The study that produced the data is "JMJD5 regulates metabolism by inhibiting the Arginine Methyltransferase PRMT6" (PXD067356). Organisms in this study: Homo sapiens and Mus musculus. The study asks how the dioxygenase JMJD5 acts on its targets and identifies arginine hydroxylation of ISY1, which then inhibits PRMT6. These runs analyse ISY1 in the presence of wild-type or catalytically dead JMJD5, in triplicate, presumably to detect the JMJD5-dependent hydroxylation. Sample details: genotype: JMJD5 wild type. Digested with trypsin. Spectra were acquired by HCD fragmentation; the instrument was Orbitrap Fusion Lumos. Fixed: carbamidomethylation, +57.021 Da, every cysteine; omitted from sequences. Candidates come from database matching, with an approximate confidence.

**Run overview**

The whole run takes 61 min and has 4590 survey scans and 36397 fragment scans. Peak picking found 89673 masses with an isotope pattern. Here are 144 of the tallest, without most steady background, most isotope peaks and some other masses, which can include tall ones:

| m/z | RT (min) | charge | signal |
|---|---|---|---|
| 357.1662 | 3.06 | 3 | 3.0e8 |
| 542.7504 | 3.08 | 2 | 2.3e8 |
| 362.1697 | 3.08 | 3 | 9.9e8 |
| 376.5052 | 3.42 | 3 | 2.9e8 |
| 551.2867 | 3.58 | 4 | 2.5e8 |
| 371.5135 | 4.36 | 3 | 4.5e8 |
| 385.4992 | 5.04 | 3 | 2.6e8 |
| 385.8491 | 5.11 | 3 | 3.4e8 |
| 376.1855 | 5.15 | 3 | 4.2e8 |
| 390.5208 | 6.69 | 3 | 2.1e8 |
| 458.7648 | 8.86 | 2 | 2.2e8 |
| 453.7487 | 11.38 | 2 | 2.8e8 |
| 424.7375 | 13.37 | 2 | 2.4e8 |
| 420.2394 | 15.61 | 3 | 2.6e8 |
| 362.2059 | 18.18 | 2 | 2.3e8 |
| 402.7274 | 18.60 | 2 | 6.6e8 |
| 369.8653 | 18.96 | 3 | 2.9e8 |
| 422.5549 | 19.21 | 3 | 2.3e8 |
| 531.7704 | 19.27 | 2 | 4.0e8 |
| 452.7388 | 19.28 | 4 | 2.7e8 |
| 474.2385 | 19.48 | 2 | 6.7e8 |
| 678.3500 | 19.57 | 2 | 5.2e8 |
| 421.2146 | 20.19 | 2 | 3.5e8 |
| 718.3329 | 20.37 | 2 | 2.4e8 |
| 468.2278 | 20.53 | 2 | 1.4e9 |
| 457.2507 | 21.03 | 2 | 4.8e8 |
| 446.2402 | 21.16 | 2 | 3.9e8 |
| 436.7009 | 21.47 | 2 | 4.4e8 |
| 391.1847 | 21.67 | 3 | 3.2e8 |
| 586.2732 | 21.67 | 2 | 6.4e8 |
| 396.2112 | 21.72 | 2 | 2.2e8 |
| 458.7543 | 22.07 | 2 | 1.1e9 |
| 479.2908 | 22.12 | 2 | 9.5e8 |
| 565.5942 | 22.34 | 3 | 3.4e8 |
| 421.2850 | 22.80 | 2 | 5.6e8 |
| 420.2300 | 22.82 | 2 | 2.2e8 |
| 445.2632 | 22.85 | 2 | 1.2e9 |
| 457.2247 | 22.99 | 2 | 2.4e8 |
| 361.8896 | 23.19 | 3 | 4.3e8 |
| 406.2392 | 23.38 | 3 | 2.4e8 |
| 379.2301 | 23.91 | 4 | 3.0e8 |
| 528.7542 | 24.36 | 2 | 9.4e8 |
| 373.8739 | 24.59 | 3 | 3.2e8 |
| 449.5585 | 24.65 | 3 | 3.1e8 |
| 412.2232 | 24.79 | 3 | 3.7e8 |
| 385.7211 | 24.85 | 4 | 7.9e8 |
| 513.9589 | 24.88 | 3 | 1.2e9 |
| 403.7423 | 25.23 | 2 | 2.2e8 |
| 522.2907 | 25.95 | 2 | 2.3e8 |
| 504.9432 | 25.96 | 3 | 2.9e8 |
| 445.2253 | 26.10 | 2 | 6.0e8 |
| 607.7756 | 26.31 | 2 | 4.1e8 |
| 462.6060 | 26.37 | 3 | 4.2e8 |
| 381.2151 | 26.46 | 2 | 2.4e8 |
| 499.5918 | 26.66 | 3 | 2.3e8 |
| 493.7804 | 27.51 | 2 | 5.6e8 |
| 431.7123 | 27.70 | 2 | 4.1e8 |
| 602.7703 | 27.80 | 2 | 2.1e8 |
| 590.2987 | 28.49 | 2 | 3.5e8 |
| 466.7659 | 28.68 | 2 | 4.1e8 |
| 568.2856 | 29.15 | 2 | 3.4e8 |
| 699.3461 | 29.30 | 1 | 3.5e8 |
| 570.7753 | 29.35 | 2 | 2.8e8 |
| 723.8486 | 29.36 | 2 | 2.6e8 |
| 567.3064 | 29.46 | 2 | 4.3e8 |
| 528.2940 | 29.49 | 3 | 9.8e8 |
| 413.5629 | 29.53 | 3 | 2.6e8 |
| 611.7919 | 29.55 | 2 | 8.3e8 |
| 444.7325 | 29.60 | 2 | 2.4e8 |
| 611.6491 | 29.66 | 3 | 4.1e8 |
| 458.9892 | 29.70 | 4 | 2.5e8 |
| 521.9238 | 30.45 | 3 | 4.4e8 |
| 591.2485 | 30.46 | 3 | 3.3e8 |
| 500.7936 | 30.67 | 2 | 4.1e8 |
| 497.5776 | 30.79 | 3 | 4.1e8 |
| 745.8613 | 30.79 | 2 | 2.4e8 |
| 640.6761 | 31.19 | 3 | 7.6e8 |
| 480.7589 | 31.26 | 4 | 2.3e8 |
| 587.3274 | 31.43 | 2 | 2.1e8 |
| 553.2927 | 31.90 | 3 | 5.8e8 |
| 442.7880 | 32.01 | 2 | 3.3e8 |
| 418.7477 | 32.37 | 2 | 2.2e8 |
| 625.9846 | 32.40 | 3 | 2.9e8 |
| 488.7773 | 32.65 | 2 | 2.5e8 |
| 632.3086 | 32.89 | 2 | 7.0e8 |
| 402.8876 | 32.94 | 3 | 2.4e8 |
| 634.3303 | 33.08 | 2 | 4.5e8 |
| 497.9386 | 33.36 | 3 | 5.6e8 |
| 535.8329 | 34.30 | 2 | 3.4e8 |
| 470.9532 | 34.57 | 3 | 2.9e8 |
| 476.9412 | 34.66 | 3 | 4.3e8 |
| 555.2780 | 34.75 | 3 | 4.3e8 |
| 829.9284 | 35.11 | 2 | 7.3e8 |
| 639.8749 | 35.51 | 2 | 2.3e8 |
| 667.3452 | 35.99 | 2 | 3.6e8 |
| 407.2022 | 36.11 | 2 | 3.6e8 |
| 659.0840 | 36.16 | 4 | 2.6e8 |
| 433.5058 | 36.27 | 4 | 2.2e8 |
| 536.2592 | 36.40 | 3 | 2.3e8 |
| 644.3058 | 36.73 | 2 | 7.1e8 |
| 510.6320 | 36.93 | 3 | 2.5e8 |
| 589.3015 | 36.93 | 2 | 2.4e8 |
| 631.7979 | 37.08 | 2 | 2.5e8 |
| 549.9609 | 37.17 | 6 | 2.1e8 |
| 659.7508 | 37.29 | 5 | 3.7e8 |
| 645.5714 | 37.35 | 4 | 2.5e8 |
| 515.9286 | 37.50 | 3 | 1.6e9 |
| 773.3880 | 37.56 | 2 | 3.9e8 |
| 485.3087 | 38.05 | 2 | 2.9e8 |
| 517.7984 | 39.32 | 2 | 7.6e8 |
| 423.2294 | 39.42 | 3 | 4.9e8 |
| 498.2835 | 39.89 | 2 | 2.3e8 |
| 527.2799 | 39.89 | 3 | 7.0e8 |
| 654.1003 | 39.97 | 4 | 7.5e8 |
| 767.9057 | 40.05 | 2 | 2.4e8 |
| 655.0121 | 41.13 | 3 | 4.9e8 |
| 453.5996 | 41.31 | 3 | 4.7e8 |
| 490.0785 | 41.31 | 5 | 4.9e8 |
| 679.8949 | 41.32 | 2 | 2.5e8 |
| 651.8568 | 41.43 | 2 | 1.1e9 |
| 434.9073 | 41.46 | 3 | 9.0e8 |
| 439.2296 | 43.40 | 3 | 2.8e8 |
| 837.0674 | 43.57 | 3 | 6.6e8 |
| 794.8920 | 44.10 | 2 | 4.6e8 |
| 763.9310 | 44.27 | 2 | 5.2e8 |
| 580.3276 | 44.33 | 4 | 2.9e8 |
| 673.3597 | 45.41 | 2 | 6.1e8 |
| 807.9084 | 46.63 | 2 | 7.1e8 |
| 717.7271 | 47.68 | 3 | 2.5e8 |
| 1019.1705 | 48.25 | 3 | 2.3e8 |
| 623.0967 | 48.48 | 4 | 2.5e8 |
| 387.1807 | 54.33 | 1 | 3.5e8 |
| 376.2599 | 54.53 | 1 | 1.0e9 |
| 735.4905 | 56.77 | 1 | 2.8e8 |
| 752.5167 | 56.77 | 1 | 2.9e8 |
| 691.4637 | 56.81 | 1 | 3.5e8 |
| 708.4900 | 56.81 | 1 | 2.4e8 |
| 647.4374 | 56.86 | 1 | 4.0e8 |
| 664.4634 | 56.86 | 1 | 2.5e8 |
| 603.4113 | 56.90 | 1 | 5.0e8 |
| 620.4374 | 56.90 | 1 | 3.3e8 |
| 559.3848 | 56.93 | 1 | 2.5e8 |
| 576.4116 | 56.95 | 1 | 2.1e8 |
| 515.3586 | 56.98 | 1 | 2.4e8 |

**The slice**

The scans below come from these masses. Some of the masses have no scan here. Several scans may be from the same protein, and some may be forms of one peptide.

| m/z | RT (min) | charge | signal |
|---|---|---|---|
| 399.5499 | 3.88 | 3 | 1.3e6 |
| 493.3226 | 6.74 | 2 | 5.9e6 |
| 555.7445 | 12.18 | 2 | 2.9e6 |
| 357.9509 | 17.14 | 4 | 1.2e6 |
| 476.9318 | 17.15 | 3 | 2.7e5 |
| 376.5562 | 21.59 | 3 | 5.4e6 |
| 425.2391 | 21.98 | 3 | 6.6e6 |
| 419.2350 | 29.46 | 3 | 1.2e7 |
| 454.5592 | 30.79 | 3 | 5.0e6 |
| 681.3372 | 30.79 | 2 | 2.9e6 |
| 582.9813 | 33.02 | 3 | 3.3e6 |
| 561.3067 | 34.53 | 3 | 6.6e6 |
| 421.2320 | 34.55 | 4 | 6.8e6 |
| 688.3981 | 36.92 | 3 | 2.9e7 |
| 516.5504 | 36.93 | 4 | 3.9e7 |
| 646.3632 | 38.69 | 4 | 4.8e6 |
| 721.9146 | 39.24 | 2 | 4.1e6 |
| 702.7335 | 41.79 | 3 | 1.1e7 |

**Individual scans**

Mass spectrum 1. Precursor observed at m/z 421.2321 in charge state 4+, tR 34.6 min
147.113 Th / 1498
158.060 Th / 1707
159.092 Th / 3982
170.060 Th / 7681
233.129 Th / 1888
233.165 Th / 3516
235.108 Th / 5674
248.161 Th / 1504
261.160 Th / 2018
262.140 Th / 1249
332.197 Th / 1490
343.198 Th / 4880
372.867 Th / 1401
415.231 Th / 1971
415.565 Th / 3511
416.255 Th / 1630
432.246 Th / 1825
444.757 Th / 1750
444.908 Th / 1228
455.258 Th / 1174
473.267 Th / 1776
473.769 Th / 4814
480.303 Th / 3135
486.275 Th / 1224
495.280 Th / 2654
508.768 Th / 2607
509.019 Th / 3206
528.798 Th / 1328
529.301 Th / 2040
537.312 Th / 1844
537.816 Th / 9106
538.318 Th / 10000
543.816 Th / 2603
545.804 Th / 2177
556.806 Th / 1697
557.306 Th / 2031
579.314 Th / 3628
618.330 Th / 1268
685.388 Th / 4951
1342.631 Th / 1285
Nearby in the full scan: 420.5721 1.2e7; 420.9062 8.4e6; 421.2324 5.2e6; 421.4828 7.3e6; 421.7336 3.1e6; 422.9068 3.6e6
Annotation: y1+ +K 147.113, y2+ +T 248.161, y7++ 444.757, y8++ +T 495.280, y9++ +T 545.804, b2+ +FL 261.160, b3+ +A 332.197, y8-H2O++ 486.275, y10-H2O++ 618.330, a2+ 233.165
Leading candidate: FLAPYTTFSRIHTK [high]

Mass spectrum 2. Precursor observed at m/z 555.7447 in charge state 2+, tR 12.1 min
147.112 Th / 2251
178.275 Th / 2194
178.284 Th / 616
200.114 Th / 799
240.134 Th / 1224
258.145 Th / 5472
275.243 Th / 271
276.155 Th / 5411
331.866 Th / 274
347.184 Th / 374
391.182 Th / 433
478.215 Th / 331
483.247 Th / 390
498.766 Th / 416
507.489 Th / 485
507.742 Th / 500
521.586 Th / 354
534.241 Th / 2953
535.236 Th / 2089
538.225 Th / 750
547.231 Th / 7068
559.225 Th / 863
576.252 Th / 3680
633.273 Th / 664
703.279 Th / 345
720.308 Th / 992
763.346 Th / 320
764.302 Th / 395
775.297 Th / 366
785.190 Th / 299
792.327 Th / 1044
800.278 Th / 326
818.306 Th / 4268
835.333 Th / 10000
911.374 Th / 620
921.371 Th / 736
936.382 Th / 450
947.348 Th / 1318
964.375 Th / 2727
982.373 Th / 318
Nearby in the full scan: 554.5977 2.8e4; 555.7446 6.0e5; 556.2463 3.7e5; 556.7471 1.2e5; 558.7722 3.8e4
Annotation: y1+ +K 147.112, y2+ +E 276.155, y3+ +D 391.182, y4+ +S 478.215, y5+ +G 535.236, y7+ +ND 764.302, y8+ +F 911.374, b1+ +(+43.01)-R 200.114, b2+ +F 347.184, b4+ +ND 576.252, b5+ +G 633.273, b6+ +S 720.308, b7+ +D 835.333, b8+ +E 964.375, y2-H2O+ 258.145, b4-NH3+ 559.225, b6-NH3+ 703.279, b7-NH3+ 818.306, b8-NH3+ 947.348, a8+ 936.382, prec-NH3++ 547.231
Leading candidate: (+43.01)-RFNDGSDEK [fairly high]

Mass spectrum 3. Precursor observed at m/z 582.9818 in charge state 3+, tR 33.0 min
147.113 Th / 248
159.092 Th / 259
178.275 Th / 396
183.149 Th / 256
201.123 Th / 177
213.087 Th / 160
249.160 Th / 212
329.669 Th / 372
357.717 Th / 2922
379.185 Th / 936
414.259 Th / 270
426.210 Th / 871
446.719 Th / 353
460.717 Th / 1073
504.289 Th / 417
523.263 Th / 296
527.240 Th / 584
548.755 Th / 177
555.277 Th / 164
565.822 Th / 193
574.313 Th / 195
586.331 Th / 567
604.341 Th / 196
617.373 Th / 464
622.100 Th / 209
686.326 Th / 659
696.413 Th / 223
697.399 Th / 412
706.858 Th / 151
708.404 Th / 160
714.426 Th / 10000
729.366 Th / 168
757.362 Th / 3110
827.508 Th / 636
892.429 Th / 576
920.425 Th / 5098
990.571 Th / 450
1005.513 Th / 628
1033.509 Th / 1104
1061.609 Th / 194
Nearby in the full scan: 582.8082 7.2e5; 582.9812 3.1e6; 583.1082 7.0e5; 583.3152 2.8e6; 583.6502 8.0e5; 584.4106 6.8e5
Annotation: y1+ +K 147.113, y4+ +NRS 504.289, y5+ +L 617.373, y6+ +P 714.426, y6++ 357.717, y7+ +I 827.508, y7++ 414.259, y8+ +Y 990.571, y9+ +A 1061.609, b4+ 426.210, b5+ +P 523.263, b6+ +Y 686.326, b7+ +A 757.362, b7++ 379.185, b8+ +Y 920.425, b8++ 460.717, b9+ +I 1033.509, y6-H2O+ 696.413, y6-NH3+ 697.399, a7+ 729.366, a8+ 892.429, a9+ 1005.513, PD internal 213.087
Leading candidate: GRPDPYAYIPLNRSK [high]

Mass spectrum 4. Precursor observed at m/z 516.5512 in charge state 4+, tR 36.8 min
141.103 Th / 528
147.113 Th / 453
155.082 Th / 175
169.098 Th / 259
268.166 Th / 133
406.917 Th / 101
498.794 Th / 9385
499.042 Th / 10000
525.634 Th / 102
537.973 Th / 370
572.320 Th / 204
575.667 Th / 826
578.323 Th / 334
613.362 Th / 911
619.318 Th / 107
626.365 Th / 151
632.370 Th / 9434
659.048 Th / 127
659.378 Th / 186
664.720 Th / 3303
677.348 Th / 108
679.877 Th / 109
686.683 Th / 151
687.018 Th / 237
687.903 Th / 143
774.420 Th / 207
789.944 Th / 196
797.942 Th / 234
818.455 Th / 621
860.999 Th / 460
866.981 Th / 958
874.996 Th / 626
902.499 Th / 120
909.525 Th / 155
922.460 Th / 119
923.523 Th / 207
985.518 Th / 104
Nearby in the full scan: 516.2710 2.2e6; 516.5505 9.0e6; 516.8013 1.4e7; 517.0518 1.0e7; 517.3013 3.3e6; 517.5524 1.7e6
Annotation: y1+ +K 147.113, y7+ 774.420, y12++ 679.877, y14+++ +PR 537.973, y15+++ +I 575.667, y16+++ +I 613.362, y17+++ +G 632.370, y18+++ +P 664.720, y18++++ 498.794, b2+ +AP 169.098, b17++ 902.499, y14-NH3++ 797.942, a2+ 141.103, PG internal 155.082, PGI internal 268.166, y18++++ M+1 499.042
Leading candidate: APGIIPRISVREPMQTGIK [high]

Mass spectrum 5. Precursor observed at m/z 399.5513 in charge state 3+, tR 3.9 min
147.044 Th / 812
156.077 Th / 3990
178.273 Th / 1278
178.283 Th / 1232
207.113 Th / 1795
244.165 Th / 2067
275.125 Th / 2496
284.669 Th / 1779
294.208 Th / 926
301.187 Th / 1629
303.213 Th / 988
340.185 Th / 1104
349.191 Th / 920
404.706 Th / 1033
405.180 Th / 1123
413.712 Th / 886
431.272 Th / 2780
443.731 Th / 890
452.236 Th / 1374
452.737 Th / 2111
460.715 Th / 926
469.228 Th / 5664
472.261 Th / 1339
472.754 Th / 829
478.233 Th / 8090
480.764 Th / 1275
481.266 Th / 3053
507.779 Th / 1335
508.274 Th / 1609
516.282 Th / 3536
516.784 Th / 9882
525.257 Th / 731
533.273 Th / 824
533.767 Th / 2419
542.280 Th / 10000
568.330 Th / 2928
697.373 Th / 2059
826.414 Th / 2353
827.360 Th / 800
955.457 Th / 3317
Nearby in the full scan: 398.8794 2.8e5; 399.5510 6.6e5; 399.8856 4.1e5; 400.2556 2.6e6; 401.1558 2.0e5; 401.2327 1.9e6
Annotation: y2+ +RK 303.213, y3+ +Q 431.272, y4+ +H 568.330, y4++ 284.669, y5+ +E 697.373, y5++ 349.191, y6+ +E 826.414, y6++ 413.712, y7+ +E 955.457, y7++ 478.233, y8++ +K 542.280, y5-H2O++ 340.185, y6-H2O++ 404.706, y7-H2O++ 469.228, y8-H2O++ 533.273, y8-NH3++ 533.767
Leading candidate: LKEEEHQRK [high]

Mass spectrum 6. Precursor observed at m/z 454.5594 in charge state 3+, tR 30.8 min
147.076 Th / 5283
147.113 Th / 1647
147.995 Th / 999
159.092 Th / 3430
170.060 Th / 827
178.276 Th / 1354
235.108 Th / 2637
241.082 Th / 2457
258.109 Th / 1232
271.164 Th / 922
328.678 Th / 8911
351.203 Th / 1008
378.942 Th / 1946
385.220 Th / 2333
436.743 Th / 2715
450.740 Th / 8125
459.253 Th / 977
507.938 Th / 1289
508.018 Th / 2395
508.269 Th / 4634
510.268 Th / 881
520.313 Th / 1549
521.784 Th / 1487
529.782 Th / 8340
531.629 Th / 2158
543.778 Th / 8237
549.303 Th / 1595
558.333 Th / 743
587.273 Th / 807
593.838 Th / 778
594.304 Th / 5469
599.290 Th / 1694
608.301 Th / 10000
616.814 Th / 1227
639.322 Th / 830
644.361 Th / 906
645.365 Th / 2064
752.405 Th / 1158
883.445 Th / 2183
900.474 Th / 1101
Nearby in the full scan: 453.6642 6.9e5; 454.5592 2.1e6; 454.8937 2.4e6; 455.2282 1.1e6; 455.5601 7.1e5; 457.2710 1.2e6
Annotation: y1+ +Q 147.076, b4++ 271.164, b5++ +D 328.678, b6++ +I 385.220, b7+ +M 900.474, b7++ 450.740, b8++ +W 543.778, b9++ +E 608.301, y2-H2O+ 258.109, b5-NH3+ 639.322, b6-NH3+ 752.405, b7-NH3+ 883.445, imm. W 159.092
Leading candidate: LRRDDIMWEQ [high]

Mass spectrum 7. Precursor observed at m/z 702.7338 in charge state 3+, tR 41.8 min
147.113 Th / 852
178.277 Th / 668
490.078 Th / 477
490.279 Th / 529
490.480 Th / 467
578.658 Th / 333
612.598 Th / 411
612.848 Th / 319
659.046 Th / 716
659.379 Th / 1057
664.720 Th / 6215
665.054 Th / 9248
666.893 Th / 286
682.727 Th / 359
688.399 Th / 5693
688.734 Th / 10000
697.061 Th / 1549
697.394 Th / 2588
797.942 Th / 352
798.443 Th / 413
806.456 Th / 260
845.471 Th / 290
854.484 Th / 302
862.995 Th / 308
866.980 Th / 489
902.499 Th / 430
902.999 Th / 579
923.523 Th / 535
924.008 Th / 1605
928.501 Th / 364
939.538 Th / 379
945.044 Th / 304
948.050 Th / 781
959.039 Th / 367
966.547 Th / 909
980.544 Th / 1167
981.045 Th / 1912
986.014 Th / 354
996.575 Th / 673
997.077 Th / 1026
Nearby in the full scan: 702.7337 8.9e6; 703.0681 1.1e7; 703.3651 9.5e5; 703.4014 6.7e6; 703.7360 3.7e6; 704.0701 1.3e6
Annotation: y1+ +K 147.113, y14++ 806.456, y15++ +I 862.995, y17++ +GI 948.050, y18++ +P 996.575, y18+++ 664.720, b12++ 666.893, b17++ 924.008, b18++ +I 980.544, y14-NH3++ 797.942, y15-NH3++ 854.484, y17-NH3++ 939.538, prec-NH3+++ 697.061, y18+++ M+1 665.054, prec-NH3+++ M+1 697.394, y14-NH3++ M+1 798.443, b18++ M+1 981.045, y18++ M+1 997.077
Leading candidate: (+43.01)-APGIIPRISVREPMQTGIK [very low]

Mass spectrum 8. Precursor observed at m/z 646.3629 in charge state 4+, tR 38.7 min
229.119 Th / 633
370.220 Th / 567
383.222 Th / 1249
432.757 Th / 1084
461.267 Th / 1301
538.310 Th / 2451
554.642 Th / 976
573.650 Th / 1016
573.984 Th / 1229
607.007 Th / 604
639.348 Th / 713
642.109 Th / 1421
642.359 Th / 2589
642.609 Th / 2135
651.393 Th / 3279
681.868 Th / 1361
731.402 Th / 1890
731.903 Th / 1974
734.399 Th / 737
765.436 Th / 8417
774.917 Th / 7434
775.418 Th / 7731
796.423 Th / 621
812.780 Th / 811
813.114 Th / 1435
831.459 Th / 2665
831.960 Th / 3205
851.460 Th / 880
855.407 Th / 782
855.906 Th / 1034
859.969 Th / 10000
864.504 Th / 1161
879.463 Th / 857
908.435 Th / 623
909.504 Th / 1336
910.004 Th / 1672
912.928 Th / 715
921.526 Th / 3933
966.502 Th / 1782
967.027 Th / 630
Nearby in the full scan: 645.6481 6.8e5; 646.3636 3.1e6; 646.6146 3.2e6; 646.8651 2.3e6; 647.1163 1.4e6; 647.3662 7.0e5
Annotation: y6+ 734.399, y13++ 681.868, y14++ +V 731.402, y15++ +S 774.917, y16++ +L 831.459, y16+++ 554.642, y17++ +G 859.969, y17+++ 573.650, y18++ +V 909.504, b3+ +(+43.01)-GIR 370.220, b5+ +PA 538.310, b6+ +I 651.393, b7+ +N 765.436, b7++ 383.222, b8+ +V 864.504, b8++ 432.757, b9+ +G 921.526, b9++ 461.267, b24+++ 812.780, y17-NH3++ 851.460, prec-NH3++++ 642.109, y17+++ M+1 573.984, prec-NH3++++ M+1 642.359, prec-NH3++++ M+2 642.609, y14++ M+1 731.903, y15++ M+1 775.418, b24+++ M+1 813.114, y16++ M+1 831.960, y18++ M+1 910.004
Leading candidate: (+43.01)-GIRPAINVGLSVSRVGSAAQTRAMK [very low]

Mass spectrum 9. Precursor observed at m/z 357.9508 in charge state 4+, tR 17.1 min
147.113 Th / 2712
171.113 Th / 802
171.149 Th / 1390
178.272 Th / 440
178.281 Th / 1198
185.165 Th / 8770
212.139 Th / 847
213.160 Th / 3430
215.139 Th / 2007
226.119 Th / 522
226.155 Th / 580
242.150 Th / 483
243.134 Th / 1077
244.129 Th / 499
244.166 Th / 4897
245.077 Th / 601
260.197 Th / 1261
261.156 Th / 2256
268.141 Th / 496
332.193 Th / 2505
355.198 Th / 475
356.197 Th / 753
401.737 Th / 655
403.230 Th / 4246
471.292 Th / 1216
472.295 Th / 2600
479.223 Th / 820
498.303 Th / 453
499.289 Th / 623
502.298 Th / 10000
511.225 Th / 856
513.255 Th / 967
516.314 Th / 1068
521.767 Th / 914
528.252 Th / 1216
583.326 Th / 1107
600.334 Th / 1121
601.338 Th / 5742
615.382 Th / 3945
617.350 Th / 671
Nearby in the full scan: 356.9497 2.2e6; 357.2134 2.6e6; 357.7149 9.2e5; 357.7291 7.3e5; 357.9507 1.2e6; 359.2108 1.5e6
Annotation: y1+ +K 147.113, y2+ +I 260.197, y5+ +DEI 617.350, y7++ +GK 401.737
Leading candidate: VQRQDGKDEIIK [fairly high]

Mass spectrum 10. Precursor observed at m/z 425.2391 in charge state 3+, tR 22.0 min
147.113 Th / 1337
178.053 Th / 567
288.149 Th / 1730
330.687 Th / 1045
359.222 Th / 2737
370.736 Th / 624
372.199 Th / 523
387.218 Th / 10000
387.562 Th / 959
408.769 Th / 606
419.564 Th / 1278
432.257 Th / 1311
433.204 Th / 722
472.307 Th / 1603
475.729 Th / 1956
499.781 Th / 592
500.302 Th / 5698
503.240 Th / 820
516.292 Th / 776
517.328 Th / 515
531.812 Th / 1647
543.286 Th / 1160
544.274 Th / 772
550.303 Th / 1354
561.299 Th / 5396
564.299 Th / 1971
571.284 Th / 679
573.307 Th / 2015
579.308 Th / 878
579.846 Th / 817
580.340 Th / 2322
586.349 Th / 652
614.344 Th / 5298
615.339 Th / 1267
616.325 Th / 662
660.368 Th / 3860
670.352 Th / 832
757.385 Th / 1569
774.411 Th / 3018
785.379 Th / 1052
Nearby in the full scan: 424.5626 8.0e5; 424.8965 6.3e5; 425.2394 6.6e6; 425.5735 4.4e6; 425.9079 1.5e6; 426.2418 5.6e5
Annotation: y1+ +K 147.113, y3+ +RE 432.257, y4+ +E 561.299, y5+ +V 660.368, y5++ 330.687, y6+ +N 774.411, b2+ +RM 288.149, b3+ +V 387.218, b4+ +L 500.302, b5+ +N 614.344, b8++ +VER 499.781, b9++ +E 564.299, y4-H2O+ 543.286, y4-NH3+ 544.274, y6-NH3+ 757.385, y9-H2O++ 550.303, a3+ 359.222, a4+ 472.307, a5+ 586.349, prec-NH3+++ 419.564
Leading candidate: RMVLNVEREK [high]

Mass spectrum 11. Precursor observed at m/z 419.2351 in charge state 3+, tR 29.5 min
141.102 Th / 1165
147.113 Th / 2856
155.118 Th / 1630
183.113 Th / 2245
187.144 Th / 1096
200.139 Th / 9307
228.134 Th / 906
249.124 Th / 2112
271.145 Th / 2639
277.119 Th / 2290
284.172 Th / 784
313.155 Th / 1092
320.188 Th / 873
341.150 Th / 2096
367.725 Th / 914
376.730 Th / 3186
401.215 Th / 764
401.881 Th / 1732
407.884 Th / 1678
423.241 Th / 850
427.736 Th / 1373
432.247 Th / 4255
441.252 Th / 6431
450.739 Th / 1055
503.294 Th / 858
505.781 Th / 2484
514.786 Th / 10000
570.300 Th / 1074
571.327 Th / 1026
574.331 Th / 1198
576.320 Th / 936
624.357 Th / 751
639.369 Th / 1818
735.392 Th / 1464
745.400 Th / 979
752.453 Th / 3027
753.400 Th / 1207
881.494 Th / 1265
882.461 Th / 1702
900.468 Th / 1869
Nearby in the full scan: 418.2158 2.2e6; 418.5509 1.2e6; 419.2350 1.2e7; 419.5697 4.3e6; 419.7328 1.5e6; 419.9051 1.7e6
Annotation: y1+ +K 147.113, y2+ +H 284.172, y5+ +ARQ 639.369, y5++ 320.188, y6+ +L 752.453, y6++ 376.730, y7+ +E 881.494, y7++ 441.252, y8++ +F 514.786, y9++ +L 571.327, b2+ +NL 228.134, y7-H2O++ 432.247, y8-H2O++ 505.781, a2+ 200.139, FE-CO internal 249.124, FE internal 277.119
Leading candidate: NLFELARQHK [high]

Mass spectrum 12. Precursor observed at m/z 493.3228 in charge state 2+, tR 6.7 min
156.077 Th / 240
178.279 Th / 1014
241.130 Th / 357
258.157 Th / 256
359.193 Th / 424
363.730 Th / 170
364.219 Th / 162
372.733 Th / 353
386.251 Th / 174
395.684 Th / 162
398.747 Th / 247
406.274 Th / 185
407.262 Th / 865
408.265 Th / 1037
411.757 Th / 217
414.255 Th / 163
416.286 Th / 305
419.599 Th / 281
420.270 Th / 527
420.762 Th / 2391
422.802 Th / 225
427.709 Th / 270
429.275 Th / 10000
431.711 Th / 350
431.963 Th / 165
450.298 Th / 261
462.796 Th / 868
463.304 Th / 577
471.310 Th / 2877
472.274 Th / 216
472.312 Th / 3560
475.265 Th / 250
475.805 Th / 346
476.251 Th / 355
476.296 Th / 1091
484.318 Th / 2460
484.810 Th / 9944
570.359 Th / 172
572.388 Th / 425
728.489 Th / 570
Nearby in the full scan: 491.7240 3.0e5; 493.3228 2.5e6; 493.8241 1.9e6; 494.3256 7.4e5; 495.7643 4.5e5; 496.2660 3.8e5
Annotation: y4+ 416.286, y5+ +R 572.388, y6+ +R 728.489, b2+ +TR 258.157, b3+ +R 414.255, b4+ +R 570.359, b6++ +VG 363.730, b7++ +L 420.270, b2-NH3+ 241.130, b7-NH3++ 411.757, prec-H2O++ 484.318, prec-NH3++ 484.810
Leading candidate: TRRRVGLK [high]

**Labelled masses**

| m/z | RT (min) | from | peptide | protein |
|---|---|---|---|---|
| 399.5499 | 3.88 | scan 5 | LKEEEHQRK | CEP57L1 |
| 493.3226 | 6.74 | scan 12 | TRRRVGLK | ATP5F1A |
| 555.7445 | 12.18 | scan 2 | (+43.01)-RFNDGSDEK | ATP5F1A |
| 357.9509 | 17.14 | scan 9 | VQRQDGKDEIIK | CYFIP2 |
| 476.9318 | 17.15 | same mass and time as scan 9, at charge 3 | VQRQDGKDEIIK | CYFIP2 |
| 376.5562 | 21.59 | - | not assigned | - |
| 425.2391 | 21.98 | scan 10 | RMVLNVEREK | CEP57L1 |
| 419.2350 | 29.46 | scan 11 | NLFELARQHK | VPS4A |
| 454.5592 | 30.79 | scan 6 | LRRDDIMWEQ | CEP57L1 |
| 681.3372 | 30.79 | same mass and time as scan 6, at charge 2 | LRRDDIMWEQ | CEP57L1 |
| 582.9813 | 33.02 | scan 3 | GRPDPYAYIPLNRSK | RRP12 |
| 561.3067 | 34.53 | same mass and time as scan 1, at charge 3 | FLAPYTTFSRIHTK | PAAF1 |
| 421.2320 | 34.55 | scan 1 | FLAPYTTFSRIHTK | PAAF1 |
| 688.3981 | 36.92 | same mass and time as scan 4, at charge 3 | APGIIPRISVREPMQTGIK | ATP5F1A |
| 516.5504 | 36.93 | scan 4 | APGIIPRISVREPMQTGIK | ATP5F1A |
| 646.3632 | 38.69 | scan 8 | (+43.01)-GIRPAINVGLSVSRVGSAAQTRAMK (only a guess) | ATP5F1A, if the peptide is right |
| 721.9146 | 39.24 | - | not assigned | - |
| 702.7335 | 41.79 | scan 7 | (+43.01)-APGIIPRISVREPMQTGIK (only a guess) | ATP5F1A, if the peptide is right |

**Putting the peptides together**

- Scans 2, 4 and 12: 3 peptides of ATP synthase F(1) complex subunit alpha, mitochondrial (ATP5F1A, P25705). These scans cover residues 168-194 and 231-239 of its 553 residues. Scans 7 and 8 may belong here too.
- Scans 5, 6 and 10: 3 peptides of Centrosomal protein CEP57L1 (CEP57L1, Q8IYX8). These scans cover residues 138-147, 203-211 and 451-460 of its 460 residues.